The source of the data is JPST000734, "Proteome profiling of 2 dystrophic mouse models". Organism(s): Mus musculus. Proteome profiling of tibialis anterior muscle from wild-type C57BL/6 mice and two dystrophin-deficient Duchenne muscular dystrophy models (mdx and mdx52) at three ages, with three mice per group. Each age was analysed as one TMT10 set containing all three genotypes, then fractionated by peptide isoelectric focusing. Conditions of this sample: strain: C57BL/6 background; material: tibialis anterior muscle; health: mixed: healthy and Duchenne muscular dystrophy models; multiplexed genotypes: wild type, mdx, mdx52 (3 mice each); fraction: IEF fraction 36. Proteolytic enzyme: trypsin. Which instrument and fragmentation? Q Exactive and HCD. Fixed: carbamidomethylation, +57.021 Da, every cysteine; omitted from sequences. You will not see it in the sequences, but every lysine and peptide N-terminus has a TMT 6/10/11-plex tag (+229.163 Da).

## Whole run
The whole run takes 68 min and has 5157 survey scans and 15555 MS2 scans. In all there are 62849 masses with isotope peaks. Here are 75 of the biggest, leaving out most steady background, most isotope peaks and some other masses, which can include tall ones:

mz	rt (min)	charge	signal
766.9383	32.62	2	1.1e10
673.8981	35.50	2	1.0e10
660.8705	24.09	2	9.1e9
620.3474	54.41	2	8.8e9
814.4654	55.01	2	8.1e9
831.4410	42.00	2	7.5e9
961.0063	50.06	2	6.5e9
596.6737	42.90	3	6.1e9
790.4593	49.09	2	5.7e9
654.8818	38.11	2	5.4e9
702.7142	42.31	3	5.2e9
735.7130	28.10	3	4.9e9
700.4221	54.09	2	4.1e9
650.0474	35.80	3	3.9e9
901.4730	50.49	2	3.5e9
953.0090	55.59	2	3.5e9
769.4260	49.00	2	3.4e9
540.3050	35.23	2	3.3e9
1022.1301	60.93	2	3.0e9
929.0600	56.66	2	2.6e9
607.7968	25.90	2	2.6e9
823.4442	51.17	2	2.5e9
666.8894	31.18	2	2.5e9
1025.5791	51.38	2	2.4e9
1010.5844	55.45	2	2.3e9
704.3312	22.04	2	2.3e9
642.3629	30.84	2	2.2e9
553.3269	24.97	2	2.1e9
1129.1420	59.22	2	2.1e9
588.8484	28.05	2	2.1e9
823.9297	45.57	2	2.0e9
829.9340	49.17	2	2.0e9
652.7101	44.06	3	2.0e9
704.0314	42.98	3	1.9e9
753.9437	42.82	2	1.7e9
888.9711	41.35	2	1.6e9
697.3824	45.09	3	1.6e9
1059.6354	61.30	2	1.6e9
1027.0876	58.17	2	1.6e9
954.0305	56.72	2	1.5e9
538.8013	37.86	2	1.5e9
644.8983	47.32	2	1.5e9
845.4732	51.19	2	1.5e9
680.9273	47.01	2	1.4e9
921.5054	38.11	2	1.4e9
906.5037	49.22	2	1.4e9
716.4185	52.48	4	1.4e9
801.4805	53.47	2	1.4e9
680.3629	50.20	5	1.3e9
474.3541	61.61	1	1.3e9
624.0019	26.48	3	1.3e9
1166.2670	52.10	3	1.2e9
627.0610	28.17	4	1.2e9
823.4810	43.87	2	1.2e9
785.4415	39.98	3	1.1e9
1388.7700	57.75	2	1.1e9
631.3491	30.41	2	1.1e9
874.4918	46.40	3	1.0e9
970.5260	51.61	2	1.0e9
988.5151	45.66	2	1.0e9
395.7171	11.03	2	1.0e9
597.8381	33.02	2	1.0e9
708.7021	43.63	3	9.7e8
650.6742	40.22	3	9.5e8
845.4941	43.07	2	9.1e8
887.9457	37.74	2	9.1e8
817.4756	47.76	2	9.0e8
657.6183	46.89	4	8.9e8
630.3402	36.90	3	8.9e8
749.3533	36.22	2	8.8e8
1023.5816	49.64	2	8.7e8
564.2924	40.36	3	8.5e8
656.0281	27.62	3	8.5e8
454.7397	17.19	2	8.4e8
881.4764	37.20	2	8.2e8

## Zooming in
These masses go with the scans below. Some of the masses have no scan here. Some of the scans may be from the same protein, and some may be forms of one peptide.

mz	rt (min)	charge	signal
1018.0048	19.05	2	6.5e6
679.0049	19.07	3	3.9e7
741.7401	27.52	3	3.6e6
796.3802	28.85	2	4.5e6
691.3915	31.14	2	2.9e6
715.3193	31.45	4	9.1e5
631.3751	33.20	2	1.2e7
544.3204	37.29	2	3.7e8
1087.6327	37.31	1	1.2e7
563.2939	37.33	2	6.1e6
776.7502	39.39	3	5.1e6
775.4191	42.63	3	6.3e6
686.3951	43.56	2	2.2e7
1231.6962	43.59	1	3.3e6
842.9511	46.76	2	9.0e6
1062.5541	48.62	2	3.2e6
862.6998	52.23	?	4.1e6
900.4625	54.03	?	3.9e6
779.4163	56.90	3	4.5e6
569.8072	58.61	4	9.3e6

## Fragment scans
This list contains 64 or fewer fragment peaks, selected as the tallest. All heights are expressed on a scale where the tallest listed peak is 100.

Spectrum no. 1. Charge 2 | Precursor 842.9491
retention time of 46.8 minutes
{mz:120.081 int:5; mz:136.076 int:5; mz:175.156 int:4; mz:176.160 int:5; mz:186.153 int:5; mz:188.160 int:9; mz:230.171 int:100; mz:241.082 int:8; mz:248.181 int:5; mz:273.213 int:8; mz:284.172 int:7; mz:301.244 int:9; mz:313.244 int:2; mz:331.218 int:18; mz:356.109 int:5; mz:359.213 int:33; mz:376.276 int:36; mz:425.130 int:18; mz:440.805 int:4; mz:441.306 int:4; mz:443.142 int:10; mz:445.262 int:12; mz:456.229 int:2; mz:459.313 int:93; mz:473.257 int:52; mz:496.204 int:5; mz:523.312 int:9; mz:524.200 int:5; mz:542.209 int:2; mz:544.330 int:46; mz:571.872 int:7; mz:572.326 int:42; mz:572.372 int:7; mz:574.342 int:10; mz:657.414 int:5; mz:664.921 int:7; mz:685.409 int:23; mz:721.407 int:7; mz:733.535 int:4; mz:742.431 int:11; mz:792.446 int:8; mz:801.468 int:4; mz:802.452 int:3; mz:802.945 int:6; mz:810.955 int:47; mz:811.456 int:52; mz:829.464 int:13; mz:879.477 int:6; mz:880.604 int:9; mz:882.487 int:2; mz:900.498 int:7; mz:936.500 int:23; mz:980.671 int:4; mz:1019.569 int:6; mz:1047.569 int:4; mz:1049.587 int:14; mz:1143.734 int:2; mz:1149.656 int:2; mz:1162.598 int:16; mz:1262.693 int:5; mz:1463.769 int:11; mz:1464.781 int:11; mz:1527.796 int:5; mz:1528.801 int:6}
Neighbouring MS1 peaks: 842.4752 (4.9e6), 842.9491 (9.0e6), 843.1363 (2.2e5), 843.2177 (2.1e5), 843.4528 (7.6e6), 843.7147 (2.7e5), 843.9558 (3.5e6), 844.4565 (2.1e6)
Ions assigned: imm F = 120.081 | whole tag = 230.171 | a1 = 331.218 | b1 = 359.213 | y1 = 376.276 | a2 = 445.262 | b2-17 = 456.229 | y2-64 = 459.313 | b2 = 473.257 | y2 = 523.312 | a3 = 544.330 | b3 = 572.326 | y3-64 = 574.342 | a4 = 657.414 | b4 = 685.409 | y4-64 = 721.407 | b5 = 742.431 | y5-64 = 792.446 | a6 = 801.468 | parent-64^2 = 810.955 | b6-18 = 811.456 | b6 = 829.464 | y6-64 = 879.477 | b7-18 = 882.487 | b7 = 900.498 | y7-64 = 936.500 | a8 = 1019.569 | b8 = 1047.569 | y8-64 = 1049.587 | b9 = 1162.598 | y10-64 = 1262.693
Assignment: ENVLGSAFDM(ox)K, probability 90%
Source protein: Platelet-activating factor acetylhydrolase (Pla2g7, Q60963)

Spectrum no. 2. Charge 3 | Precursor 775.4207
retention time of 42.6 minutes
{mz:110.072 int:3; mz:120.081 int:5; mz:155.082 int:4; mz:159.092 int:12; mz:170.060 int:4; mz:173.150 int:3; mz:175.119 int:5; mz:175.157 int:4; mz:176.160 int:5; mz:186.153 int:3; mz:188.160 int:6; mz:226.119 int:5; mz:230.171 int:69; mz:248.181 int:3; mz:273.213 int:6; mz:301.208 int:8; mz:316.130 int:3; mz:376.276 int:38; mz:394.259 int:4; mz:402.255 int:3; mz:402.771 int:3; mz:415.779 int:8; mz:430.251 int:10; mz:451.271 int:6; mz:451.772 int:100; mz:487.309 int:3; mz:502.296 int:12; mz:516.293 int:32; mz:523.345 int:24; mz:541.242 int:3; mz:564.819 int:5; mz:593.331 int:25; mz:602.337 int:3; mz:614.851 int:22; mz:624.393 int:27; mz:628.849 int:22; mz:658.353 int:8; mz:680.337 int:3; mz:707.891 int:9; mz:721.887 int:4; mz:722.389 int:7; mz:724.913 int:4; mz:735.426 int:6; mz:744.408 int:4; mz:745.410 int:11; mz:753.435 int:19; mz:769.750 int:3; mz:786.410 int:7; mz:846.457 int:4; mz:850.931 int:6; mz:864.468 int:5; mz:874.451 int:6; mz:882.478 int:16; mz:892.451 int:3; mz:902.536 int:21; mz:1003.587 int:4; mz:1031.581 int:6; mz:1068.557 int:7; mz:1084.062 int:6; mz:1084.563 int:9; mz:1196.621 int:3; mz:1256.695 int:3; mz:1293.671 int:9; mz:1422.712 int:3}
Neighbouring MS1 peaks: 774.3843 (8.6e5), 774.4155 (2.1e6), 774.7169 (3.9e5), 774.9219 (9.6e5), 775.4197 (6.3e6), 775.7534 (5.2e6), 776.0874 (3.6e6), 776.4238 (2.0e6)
Ions assigned: imm F = 120.081 | internal PG = 155.082 | imm W = 159.092 | internal PGA = 226.119 | whole tag = 230.171 | a1 = 273.213 | b1 = 301.208 | internal WE = 316.130 | y1 = 376.276 | b3^2 = 394.259 | a2 = 402.255 | b2 = 430.251 | b4^2 = 451.772 | internal EK = 487.309 | b5^2 = 516.293 | y2 = 523.345 | internal PGAWE = 541.242 | b6^2 = 564.819 | b7^2 = 593.331 | internal EKD = 602.337 | y3 = 624.393 | b8^2 = 628.849 | b9^2 = 721.887 | b9^2 isotope = 722.389 | y4-18 = 735.426 | y4 = 753.435 | parent-17^3 = 769.750 | b10^2 = 786.410 | b11^2 = 850.931 | y5-18 = 864.468 | y5 = 882.478 | b12-18^2 = 892.451 | b4 = 902.536 | a5 = 1003.587 | b5 = 1031.581 | y6 = 1068.557 | y8 = 1196.621 | b8 = 1256.695 | y9 = 1293.671 | y10 = 1422.712
Assignment: AEKDEPGAWEETFK, probability 99%
Source protein: Neutral alpha-glucosidase AB (Ganab, Q8BHN3)

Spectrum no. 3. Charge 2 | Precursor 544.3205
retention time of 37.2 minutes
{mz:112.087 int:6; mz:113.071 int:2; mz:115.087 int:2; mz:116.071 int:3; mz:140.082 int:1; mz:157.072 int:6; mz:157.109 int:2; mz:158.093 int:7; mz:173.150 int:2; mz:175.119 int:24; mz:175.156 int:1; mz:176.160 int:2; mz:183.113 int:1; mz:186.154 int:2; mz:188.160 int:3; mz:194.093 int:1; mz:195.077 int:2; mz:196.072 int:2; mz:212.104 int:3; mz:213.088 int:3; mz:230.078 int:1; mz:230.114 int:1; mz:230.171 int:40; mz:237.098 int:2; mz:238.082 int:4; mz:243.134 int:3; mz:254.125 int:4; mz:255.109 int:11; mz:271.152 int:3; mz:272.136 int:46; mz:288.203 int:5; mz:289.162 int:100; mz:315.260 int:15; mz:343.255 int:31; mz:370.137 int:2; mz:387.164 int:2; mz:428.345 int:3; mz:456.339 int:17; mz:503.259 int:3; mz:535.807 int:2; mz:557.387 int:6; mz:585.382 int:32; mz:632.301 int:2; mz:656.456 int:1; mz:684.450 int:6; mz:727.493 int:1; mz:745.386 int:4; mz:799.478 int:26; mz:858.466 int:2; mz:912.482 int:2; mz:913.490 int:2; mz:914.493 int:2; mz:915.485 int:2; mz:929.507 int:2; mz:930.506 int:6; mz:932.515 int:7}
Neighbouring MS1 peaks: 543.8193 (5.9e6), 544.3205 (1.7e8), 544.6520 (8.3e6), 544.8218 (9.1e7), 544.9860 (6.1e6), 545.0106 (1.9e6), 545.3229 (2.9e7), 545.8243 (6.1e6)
Ions assigned: imm R-17 = 112.087 | y1-18 = 157.109 | y1-17 = 158.093 | y1 = 175.119 | internal DN = 230.078 | whole tag = 230.171 | internal LE = 243.134 | y2-18 = 271.152 | y2-17 = 272.136 | y2 = 289.162 | a1 = 315.260 | b1 = 343.255 | y3-17 = 387.164 | a2 = 428.345 | b2 = 456.339 | y4 = 503.259 | parent-17^2 = 535.807 | a3 = 557.387 | b3 = 585.382 | y5 = 632.301 | a4 = 656.456 | b4 = 684.450 | y6 = 745.386 | b5 = 799.478
Assignment: LLEVDNR, probability 99%
Source protein: Cytochrome c oxidase subunit 2 (Mtco2, P00405)

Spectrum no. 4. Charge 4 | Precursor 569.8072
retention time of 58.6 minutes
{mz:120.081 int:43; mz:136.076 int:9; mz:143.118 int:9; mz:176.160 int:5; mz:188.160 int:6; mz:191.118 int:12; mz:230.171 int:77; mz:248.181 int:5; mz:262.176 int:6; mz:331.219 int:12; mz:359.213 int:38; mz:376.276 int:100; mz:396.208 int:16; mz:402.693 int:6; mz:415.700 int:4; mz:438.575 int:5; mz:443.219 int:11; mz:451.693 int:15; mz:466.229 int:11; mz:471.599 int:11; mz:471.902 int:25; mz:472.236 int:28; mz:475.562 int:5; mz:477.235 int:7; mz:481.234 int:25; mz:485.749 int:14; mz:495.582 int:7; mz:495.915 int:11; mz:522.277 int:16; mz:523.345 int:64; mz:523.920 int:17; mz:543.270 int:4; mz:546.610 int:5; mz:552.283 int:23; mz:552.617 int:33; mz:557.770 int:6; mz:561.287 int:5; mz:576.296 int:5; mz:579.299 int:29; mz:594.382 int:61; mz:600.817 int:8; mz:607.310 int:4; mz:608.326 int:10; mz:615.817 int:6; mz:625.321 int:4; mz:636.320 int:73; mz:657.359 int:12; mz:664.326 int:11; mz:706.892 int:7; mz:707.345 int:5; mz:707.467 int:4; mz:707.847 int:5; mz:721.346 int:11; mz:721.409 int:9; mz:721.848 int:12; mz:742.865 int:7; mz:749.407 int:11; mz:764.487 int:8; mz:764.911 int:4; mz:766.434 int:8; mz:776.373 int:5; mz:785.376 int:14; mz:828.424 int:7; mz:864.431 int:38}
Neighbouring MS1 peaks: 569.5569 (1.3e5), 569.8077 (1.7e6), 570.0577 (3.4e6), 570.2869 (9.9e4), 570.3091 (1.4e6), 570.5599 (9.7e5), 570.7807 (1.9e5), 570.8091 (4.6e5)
Ions assigned: none
Assignment: unknown

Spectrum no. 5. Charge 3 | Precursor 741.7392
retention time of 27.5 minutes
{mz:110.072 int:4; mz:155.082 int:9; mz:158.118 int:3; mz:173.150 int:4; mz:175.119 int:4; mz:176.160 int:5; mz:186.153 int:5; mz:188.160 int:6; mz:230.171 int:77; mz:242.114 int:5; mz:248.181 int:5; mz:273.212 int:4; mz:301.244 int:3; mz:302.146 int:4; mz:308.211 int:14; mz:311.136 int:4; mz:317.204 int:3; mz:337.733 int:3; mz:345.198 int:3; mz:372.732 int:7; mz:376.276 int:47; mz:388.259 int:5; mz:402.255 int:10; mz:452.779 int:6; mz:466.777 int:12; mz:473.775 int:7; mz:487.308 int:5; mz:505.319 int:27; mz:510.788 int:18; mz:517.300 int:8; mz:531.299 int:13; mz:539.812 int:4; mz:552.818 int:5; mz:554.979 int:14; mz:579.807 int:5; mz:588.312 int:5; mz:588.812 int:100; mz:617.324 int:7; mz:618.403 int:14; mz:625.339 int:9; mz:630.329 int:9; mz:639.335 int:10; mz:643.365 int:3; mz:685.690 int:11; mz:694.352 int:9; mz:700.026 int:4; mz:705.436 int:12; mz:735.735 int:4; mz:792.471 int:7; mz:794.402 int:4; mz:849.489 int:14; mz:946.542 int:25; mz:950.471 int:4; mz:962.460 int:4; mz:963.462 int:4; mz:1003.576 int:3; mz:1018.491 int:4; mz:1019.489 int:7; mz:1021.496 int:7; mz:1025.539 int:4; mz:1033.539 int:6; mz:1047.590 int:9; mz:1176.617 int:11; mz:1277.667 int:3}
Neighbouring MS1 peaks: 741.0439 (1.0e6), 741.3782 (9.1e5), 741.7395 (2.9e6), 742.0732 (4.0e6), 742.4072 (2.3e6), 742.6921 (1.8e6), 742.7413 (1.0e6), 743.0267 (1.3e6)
Ions assigned: internal PG = 155.082 | whole tag = 230.171 | internal PGS = 242.114 | b1 = 317.204 | b2^2 = 337.733 | y1 = 376.276 | b3^2 = 402.255 | b4^2 = 466.777 | y7^2 = 473.775 | y2-18 = 487.308 | y2 = 505.319 | b5^2 = 531.299 | b6-18^2 = 579.807 | b6^2 = 588.812 | y3 = 618.403 | b7-18^2 = 630.329 | b7^2 = 639.335 | y4 = 705.436 | parent-18^3 = 735.735 | y5 = 792.471 | b11-18^2 = 794.402 | y6 = 849.489 | y7 = 946.542 | y8 = 1047.590 | b6 = 1176.617 | b7 = 1277.667
Assignment: SKEEEDTPGSSLEK, probability 99%
Source protein: Supervillin (Svil, Q8K4L3)

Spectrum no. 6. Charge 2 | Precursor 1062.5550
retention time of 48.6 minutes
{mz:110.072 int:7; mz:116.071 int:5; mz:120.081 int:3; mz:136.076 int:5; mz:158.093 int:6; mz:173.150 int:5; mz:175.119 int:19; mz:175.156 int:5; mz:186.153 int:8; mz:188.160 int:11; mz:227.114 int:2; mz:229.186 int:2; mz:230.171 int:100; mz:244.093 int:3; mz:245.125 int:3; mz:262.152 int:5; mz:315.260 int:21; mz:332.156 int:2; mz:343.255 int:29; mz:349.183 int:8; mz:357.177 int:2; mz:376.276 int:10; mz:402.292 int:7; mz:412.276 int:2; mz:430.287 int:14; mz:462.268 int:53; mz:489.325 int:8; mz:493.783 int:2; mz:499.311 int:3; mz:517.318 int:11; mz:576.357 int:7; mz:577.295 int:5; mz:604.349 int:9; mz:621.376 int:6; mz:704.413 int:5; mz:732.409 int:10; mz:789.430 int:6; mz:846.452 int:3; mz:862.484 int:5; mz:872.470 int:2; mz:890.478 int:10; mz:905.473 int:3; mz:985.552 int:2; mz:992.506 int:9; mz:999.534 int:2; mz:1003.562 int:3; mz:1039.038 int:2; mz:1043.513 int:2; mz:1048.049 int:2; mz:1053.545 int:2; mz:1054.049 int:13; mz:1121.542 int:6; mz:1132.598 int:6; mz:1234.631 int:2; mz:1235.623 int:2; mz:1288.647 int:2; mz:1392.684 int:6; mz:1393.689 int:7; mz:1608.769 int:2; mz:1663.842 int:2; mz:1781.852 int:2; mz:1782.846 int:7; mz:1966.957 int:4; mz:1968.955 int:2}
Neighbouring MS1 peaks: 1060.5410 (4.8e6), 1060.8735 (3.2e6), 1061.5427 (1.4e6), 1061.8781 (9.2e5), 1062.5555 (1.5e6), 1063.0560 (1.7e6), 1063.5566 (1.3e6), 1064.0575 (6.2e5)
Ions assigned: y1-17 = 158.093 | y1 = 175.119 | whole tag = 230.171 | internal QD = 244.093 | y2-17 = 245.125 | y2 = 262.152 | a1 = 315.260 | y3-17 = 332.156 | b1 = 343.255 | y3 = 349.183 | internal LQD = 357.177 | a2 = 402.292 | b2-18 = 412.276 | b2 = 430.287 | y4 = 462.268 | a3 = 489.325 | b3-18 = 499.311 | b3 = 517.318 | a4 = 576.357 | y5 = 577.295 | b4 = 604.349 | a5 = 704.413 | b5 = 732.409 | b6 = 789.430 | a7 = 862.484 | b7-18 = 872.470 | b7 = 890.478 | y8 = 905.473 | b8-18 = 985.552 | y9 = 992.506 | b8 = 1003.562 | parent-18^2 = 1053.545 | parent-17^2 = 1054.049 | y10 = 1121.542 | b9 = 1132.598 | y11 = 1234.631 | b11-18 = 1288.647 | y13 = 1392.684 | y13 isotope = 1393.689 | y17 = 1781.852
Assignment: LSSSQGTIESSLQDISSR, probability 99%
Source protein: Serine/threonine-protein kinase TBK1 (Tbk1, Q9WUN2)

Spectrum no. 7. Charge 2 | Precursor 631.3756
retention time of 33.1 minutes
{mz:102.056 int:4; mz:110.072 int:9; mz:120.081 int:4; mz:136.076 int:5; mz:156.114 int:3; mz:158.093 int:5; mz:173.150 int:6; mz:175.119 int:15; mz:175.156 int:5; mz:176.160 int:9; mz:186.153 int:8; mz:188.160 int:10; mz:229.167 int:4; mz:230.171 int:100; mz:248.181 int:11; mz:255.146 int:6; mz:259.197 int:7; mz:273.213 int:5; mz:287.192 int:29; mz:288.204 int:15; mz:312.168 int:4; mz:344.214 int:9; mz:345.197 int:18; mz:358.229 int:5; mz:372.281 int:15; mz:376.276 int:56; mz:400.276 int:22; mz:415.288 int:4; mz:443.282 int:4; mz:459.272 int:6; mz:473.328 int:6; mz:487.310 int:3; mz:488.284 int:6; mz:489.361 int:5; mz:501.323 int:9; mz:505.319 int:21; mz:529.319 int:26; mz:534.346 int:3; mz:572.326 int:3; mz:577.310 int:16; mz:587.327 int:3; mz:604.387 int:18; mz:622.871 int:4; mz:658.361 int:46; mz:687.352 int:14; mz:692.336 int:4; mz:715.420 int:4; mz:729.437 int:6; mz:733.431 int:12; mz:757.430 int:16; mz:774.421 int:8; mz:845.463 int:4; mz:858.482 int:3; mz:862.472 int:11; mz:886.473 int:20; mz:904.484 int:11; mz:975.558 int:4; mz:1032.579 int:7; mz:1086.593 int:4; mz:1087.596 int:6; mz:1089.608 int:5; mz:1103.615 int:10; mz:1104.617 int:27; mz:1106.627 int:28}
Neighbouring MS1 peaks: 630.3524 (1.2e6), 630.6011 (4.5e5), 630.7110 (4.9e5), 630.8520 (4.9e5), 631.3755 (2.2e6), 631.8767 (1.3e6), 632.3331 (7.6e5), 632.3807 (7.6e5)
Ions assigned: imm E = 102.056 | whole tag = 230.171 | a1 = 259.197 | b1 = 287.192 | a2 = 372.281 | y1 = 376.276 | b2 = 400.276 | y6^2 = 488.284 | y2 = 489.361 | a3 = 501.323 | b3 = 529.319 | y3 = 604.387 | b4 = 658.361 | y4-18 = 715.420 | y4 = 733.431 | a6 = 858.482 | y5 = 862.472 | b6 = 886.473 | y6 = 975.558
Assignment: GLEEDLK, probability 98%
Source protein: Rho-associated protein kinase 2 (Rock2, P70336) (or a close relative)

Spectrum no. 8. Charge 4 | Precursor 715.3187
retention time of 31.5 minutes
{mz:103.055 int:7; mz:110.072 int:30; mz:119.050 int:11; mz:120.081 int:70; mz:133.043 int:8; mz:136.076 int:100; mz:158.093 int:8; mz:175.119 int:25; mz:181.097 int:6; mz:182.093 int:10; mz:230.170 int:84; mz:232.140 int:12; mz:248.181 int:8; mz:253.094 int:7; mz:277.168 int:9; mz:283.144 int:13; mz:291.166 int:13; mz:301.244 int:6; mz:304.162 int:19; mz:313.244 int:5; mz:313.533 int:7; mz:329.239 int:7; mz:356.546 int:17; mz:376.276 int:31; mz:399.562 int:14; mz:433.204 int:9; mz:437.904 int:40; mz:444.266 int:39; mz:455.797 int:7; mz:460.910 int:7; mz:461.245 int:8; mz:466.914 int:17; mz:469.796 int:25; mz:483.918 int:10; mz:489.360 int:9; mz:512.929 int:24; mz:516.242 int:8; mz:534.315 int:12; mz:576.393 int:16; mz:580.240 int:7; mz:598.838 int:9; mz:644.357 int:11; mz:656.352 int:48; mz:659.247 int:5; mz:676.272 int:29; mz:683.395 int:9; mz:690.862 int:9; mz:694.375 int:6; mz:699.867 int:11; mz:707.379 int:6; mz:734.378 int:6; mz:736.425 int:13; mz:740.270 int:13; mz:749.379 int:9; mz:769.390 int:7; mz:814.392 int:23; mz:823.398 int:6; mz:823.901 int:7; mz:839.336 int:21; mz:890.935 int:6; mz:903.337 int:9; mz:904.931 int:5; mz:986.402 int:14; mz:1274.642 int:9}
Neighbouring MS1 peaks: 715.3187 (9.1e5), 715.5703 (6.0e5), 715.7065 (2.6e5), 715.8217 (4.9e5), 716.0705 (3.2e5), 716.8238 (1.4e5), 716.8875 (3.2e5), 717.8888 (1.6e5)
Ions assigned: imm H = 110.072 | imm F = 120.081 | imm C(cam) = 133.043 | imm Y = 136.076 | y1-17 = 158.093 | y1 = 175.119 | whole tag = 230.170 | internal N(deam)H = 253.094 | b3^2 = 291.166 | a1 = 301.244 | y2 = 304.162 | b4^3 = 313.533 | b1 = 329.239 | b5^3 = 356.546 | b6^3 = 399.562 | y3 = 433.204 | b7^3 = 437.904 | b2 = 444.266 | b8^3 = 466.914 | b4^2 = 469.796 | y4-64 = 516.242 | b5^2 = 534.315 | y4 = 580.240 | b6^2 = 598.838 | b7^2 = 656.352 | y5-64 = 676.272 | b8-18^2 = 690.862 | b8^2 = 699.867 | y5 = 740.270 | b10-18^2 = 814.392 | b10^2 = 823.398 | b10^2 isotope = 823.901 | y6-64 = 839.336 | y6 = 903.337 | b11^2 = 904.931 | y7-64 = 986.402
Assignment: VN(deam)HKEEDSCSYFYCM(ox)EER, probability 99%
Source protein: Murinoglobulin-1 (Mug1, P28665)

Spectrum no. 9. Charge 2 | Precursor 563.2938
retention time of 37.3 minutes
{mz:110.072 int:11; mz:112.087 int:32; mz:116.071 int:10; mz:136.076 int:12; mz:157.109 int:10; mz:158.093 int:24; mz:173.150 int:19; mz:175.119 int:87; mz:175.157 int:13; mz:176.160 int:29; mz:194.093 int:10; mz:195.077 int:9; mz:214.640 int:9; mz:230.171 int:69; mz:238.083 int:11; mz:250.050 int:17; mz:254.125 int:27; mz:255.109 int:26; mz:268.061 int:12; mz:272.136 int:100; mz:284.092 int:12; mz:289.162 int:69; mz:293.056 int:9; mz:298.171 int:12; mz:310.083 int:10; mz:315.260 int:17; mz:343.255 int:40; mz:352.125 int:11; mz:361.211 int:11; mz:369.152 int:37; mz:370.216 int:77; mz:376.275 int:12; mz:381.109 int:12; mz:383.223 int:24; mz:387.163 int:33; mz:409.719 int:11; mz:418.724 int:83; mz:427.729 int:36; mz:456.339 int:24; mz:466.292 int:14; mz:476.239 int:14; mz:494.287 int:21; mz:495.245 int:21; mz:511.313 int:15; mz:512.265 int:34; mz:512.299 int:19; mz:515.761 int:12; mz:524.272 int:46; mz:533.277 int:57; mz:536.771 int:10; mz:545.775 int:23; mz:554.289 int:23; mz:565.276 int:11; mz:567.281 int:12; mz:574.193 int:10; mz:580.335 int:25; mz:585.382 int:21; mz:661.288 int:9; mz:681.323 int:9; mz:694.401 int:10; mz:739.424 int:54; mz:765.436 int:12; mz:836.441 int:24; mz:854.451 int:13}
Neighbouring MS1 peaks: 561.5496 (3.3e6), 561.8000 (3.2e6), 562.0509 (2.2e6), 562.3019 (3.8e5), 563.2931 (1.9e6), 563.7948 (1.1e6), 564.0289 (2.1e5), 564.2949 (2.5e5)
Against scan 3, this peptide measures about 37.95 Da heavier. Shared peaks include that scan's b1, b2, y1 and y2.
Ions assigned: imm R-17 = 112.087 | y1-18 = 157.109 | y1-17 = 158.093 | y1 = 175.119 | whole tag = 230.171 | y2-17 = 272.136 | y2 = 289.162 | a1 = 315.260 | b1 = 343.255 | y3-17 = 387.163 | b2 = 456.339 | parent-18^2 = 554.289
Assignment: LLEVDNR with a calcium ion in place of two protons (+37.947 Da); the site is not settled, probability 90%
Source protein: Cytochrome c oxidase subunit 2 (Mtco2, P00405)

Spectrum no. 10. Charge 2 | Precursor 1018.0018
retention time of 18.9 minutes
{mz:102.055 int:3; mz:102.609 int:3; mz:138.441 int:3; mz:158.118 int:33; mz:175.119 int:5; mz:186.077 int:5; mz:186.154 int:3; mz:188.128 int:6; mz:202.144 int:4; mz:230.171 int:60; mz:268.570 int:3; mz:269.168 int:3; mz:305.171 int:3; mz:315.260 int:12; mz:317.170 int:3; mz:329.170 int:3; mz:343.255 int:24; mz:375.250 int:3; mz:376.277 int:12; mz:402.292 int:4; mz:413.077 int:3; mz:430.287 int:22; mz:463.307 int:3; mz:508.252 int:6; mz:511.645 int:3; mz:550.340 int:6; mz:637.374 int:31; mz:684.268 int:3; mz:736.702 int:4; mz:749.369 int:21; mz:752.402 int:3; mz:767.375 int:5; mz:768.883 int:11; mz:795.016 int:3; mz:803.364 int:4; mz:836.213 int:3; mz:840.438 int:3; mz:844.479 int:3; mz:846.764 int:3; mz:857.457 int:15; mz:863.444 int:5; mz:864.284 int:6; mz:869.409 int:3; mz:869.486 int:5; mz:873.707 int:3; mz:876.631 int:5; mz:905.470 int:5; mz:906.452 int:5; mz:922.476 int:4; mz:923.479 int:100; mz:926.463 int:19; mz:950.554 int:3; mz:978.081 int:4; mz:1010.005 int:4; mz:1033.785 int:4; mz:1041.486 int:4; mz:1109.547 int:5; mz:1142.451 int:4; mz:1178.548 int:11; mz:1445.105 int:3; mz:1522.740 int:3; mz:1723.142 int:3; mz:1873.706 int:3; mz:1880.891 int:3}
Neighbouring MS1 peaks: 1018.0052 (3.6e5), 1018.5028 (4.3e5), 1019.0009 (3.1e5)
Ions assigned: whole tag = 230.171 | a1 = 315.260 | b1 = 343.255 | y1 = 376.277 | a2 = 402.292 | b2 = 430.287 | y2 = 463.307 | y3 = 550.340 | y4 = 637.374 | y5 = 752.402 | y13^2 = 803.364 | b6-17 = 840.438 | b6 = 857.457 | y7 = 926.463 | y8 = 1041.486 | b8 = 1109.547 | y9 = 1178.548
Assignment: LSPSQDHDSSDSSSK, probability 99%
Source protein: Striated muscle-specific serine/threonine-protein kinase (Speg, Q62407)

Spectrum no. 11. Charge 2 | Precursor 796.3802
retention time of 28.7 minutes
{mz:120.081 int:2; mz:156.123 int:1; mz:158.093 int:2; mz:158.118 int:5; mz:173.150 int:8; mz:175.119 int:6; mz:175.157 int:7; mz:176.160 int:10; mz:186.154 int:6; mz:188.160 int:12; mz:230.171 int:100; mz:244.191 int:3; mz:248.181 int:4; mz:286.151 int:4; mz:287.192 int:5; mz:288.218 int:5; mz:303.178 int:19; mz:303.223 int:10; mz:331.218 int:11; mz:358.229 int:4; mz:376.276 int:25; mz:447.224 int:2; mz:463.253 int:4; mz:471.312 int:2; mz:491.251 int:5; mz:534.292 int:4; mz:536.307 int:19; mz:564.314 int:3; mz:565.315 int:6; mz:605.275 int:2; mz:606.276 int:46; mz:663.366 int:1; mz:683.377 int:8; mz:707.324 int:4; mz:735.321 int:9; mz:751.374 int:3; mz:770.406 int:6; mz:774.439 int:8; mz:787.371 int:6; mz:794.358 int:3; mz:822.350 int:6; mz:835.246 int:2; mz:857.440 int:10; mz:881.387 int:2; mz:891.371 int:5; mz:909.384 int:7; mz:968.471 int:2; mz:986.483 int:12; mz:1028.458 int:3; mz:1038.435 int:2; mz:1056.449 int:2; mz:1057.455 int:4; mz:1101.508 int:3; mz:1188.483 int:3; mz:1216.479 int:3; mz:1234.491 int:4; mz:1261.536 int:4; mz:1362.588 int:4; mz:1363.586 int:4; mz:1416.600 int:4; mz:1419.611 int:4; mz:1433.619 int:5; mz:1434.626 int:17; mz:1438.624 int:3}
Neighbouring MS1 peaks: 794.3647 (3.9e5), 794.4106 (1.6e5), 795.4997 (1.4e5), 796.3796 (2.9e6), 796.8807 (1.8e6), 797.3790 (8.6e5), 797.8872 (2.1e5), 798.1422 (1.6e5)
Ions assigned: imm F = 120.081 | whole tag = 230.171 | a1 = 303.223 | b1 = 331.218 | y1 = 376.276 | a2 = 463.253 | b2 = 491.251 | y2 = 536.307 | b3 = 606.276 | y3 = 683.377 | a4 = 707.324 | b4 = 735.321 | y4 = 770.406 | parent-18^2 = 787.371 | a5 = 794.358 | b5 = 822.350 | y5 = 857.440 | a6 = 881.387 | b6-18 = 891.371 | b6 = 909.384 | y6-18 = 968.471 | y6 = 986.483 | a7 = 1028.458 | b7-18 = 1038.435 | b7 = 1056.449 | y7 = 1101.508 | a8 = 1188.483 | b8 = 1216.479 | y8 = 1261.536
Assignment: TCDESSFCK, probability 99%
Source protein: Neutral alpha-glucosidase AB (Ganab, Q8BHN3)

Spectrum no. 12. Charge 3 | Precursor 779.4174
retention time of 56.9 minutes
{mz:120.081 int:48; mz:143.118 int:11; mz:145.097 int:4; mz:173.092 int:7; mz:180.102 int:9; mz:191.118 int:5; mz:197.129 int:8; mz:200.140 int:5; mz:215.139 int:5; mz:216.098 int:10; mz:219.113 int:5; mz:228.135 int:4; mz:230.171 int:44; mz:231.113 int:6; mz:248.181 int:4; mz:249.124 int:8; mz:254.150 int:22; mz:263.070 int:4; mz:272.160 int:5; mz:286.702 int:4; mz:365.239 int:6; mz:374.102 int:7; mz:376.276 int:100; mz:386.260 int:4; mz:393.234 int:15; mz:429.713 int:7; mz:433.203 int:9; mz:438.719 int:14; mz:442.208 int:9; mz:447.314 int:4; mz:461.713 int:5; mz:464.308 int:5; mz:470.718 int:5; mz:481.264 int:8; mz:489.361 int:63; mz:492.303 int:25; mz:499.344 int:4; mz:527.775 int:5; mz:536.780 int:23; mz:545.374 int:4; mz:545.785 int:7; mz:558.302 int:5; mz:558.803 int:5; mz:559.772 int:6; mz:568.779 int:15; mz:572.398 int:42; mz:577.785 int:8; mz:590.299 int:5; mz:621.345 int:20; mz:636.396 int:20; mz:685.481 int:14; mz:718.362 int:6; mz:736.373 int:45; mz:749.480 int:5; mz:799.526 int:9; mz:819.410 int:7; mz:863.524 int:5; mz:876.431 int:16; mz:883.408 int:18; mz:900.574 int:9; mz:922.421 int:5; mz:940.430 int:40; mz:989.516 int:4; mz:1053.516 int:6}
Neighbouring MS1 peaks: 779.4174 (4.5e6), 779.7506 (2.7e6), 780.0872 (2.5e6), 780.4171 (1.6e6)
Ions assigned: imm F = 120.081 | internal TA-28 = 145.097 | internal TA = 173.092 | internal AF-28 = 191.118 | internal LT-18 = 197.129 | internal NL-28 = 200.140 | internal LT = 215.139 | internal TN = 216.098 | internal AF = 219.113 | internal NL = 228.135 | whole tag = 230.171 | internal FT-18 = 231.113 | internal FT = 249.124 | internal GLT-18 = 254.150 | internal DM(ox) = 263.070 | internal GLT = 272.160 | a1 = 365.239 | y1 = 376.276 | b1 = 393.234 | a2 = 464.308 | y2 = 489.361 | b2 = 492.303 | y3-64 = 572.398 | b3 = 621.345 | y3 = 636.396 | y4-64 = 685.481 | b4-18 = 718.362 | b4 = 736.373 | y4 = 749.480 | y5-64 = 799.526 | b5-64 = 819.410 | y5 = 863.524 | b6-64 = 876.431 | b5 = 883.408 | y6-64 = 900.574 | b6-18 = 922.421 | b6 = 940.430 | b7-64 = 989.516 | b7 = 1053.516
Assignment: YVEDM(ox)GLTAFTNLM(ox)IK, probability 99%
Source protein: Murinoglobulin-1 (Mug1, P28665)

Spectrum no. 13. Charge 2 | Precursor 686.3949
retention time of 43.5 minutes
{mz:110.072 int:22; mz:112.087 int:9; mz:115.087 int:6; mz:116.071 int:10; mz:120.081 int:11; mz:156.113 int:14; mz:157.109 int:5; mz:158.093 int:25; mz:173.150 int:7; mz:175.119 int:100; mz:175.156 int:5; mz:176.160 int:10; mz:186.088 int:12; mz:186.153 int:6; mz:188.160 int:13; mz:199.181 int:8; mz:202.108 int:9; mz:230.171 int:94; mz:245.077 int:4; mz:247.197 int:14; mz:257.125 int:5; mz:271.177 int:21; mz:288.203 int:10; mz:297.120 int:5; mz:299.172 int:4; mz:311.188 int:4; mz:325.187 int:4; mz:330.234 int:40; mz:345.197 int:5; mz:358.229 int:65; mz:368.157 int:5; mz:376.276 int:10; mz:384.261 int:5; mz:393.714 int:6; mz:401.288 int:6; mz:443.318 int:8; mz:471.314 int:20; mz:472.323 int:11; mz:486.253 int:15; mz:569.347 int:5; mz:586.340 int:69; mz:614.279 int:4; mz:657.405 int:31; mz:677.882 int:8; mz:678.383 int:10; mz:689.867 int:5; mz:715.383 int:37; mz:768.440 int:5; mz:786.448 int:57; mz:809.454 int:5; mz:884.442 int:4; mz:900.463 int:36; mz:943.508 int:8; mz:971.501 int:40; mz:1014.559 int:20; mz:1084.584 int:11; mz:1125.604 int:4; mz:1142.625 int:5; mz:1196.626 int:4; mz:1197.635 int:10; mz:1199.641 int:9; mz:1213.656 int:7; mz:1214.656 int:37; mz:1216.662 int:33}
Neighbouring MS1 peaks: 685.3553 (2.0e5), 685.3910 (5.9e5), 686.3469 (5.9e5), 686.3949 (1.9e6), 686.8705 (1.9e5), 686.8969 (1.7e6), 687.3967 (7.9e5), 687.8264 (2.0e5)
Ions assigned: imm R-17 = 112.087 | y1-18 = 157.109 | y1-17 = 158.093 | y1 = 175.119 | internal AN = 186.088 | whole tag = 230.171 | internal DE = 245.077 | internal ANA = 257.125 | y2-17 = 271.177 | y2 = 288.203 | internal NAL = 299.172 | a1 = 330.234 | b1 = 358.229 | y3-17 = 384.261 | y3 = 401.288 | a2 = 443.318 | b2 = 471.314 | y4 = 472.323 | b3 = 586.340 | y6 = 657.405 | parent-17^2 = 677.882 | parent-17^2 isotope = 678.383 | b4 = 715.383 | y7-18 = 768.440 | y7 = 786.448 | y8-17 = 884.442 | b6 = 900.463 | a7 = 943.508 | b7 = 971.501 | y9 = 1014.559 | b8 = 1084.584
Assignment: QLDEANALLR, probability 99%
Source protein: Rho-associated protein kinase 2 (Rock2, P70336)

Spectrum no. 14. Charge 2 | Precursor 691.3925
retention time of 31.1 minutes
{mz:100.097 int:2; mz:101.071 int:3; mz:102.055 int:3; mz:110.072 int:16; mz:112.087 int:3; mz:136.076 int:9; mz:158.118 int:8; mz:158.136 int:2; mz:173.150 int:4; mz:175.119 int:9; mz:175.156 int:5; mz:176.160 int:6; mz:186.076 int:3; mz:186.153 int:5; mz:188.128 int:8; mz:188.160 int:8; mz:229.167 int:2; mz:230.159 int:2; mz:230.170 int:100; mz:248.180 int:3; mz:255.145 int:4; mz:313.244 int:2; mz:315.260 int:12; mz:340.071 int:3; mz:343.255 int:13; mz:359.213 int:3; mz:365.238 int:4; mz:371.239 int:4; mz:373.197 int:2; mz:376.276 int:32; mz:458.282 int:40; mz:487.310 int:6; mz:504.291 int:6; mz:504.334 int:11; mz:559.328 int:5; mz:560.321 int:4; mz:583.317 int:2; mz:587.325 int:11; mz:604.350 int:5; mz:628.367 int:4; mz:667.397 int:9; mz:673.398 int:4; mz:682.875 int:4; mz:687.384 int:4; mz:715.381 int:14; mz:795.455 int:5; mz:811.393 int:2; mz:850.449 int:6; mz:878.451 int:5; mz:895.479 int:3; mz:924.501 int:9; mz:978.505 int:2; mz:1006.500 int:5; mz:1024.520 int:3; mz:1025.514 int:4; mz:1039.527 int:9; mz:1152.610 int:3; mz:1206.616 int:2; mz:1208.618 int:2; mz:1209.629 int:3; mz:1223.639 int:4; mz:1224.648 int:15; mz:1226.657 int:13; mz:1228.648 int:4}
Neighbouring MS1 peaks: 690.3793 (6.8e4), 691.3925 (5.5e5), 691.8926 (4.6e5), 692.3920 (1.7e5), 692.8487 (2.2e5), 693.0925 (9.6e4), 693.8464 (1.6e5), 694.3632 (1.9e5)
Ions assigned: imm Q = 101.071 | imm E = 102.055 | imm Y = 136.076 | whole tag = 230.170 | a1 = 315.260 | b1 = 343.255 | y1 = 376.276 | b2 = 458.282 | y2-17 = 487.310 | y2 = 504.334 | a3 = 559.328 | b3 = 587.325 | y3 = 667.397 | parent-17^2 = 682.875 | a4 = 687.384 | b4 = 715.381 | y4 = 795.455 | a5 = 850.449 | b5 = 878.451 | y5 = 924.501 | a6 = 978.505 | b6 = 1006.500 | y6 = 1039.527
Assignment: LDEQYQK, probability 99%
Source protein: Prefoldin subunit 3 (Vbp1, P61759)

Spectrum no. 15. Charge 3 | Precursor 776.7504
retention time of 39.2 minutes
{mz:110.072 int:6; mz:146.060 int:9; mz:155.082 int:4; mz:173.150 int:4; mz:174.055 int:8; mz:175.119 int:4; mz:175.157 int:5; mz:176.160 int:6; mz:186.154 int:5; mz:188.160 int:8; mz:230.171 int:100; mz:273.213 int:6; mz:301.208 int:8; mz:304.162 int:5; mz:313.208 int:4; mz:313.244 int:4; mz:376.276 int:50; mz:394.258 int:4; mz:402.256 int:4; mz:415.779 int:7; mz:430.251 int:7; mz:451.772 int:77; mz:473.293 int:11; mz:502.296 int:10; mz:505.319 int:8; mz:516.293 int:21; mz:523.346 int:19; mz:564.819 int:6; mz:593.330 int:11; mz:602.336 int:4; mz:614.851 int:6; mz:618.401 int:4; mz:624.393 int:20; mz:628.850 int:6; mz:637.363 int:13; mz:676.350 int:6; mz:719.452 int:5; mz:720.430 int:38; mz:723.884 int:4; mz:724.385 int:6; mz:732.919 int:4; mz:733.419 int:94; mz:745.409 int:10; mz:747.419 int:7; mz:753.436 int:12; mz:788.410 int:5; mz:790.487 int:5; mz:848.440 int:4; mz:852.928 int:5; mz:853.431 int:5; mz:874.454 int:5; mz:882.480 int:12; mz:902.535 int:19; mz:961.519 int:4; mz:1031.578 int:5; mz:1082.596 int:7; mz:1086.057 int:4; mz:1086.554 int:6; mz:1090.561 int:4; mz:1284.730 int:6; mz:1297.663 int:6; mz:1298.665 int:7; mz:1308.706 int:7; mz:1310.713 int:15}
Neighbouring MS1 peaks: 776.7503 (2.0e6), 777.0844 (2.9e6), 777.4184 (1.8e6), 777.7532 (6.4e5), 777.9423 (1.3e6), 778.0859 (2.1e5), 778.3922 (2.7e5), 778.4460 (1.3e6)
Relative to scan 2, the neutral mass is about 3.99 Da heavier. Shared peaks include scan 2's b6^2, b7^2, b8^2, y1, y2, y3, y4 and y5. Moved by the same mass, divided by the ion's charge: that scan's b9^2 to 723.884, b10^2 to 788.410, b11^2 to 852.928, y9 to 1297.663.
Ions assigned: whole tag = 230.171 | a1 = 273.213 | b1 = 301.208 | y1 = 376.276 | b3^2 = 394.258 | a2 = 402.256 | b2 = 430.251 | b4^2 = 451.772 | b5^2 = 516.293 | y2 = 523.346 | b6^2 = 564.819 | b7^2 = 593.330 | internal EKD = 602.336 | y3 = 624.393 | b8^2 = 628.850 | b9^2 = 723.884 | b9^2 isotope = 724.385 | y4 = 753.436 | b10^2 = 788.410 | b11^2 = 852.928 | b11^2 isotope = 853.431 | y5 = 882.480 | b4 = 902.535 | b5 = 1031.578 | y9 = 1297.663 | y9 isotope = 1298.665
Assignment: AEKDEPGAW(kyn)EETFK, probability 90%
Source protein: Neutral alpha-glucosidase AB (Ganab, Q8BHN3)

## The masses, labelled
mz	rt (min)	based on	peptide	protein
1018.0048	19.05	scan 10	LSPSQDHDSSDSSSK	Speg
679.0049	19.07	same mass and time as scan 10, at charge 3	LSPSQDHDSSDSSSK	Speg
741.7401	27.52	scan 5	SKEEEDTPGSSLEK	Svil
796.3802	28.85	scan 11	TCDESSFCK	Ganab
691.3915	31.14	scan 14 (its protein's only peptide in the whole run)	LDEQYQK	Vbp1 (rests on one peptide)
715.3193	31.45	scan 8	VN(deam)HKEEDSCSYFYCM(ox)EER	Mug1
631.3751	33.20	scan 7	GLEEDLK	Rock2 (or a close relative)
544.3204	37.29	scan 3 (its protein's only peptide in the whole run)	LLEVDNR	Mtco2 (rests on one peptide)
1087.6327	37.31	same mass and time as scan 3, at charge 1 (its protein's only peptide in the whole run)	LLEVDNR	Mtco2 (rests on one peptide)
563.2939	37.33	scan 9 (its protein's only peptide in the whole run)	LLEVDNR with a calcium ion in place of two protons (+37.947 Da); the site is not settled	Mtco2 (rests on one peptide)
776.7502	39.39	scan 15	AEKDEPGAW(kyn)EETFK	Ganab
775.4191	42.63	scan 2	AEKDEPGAWEETFK	Ganab
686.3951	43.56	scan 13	QLDEANALLR	Rock2
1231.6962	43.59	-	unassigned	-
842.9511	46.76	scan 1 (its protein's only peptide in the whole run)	ENVLGSAFDM(ox)K	Pla2g7 (rests on one peptide)
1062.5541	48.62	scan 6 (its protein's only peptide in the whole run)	LSSSQGTIESSLQDISSR	Tbk1 (rests on one peptide)
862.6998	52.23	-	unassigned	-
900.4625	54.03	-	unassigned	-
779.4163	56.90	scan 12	YVEDM(ox)GLTAFTNLM(ox)IK	Mug1
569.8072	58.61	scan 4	unassigned	-

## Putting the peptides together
- Scans 2, 11 and 15: 2 peptides of Neutral alpha-glucosidase AB (Ganab, Q8BHN3). These scans cover residues 40-48 and 218-231 of its 944 residues.
- Scans 7 and 13: 2 peptides of Rho-associated protein kinase 2 (Rock2, P70336). These scans cover residues 563-572 and 650-656 of its 1388 residues. 1 of the peptides could also come from a close relative.
- Scans 8 and 12: 2 peptides of Murinoglobulin-1 (Mug1, P28665). These scans cover residues 413-430 and 660-675 of its 1476 residues.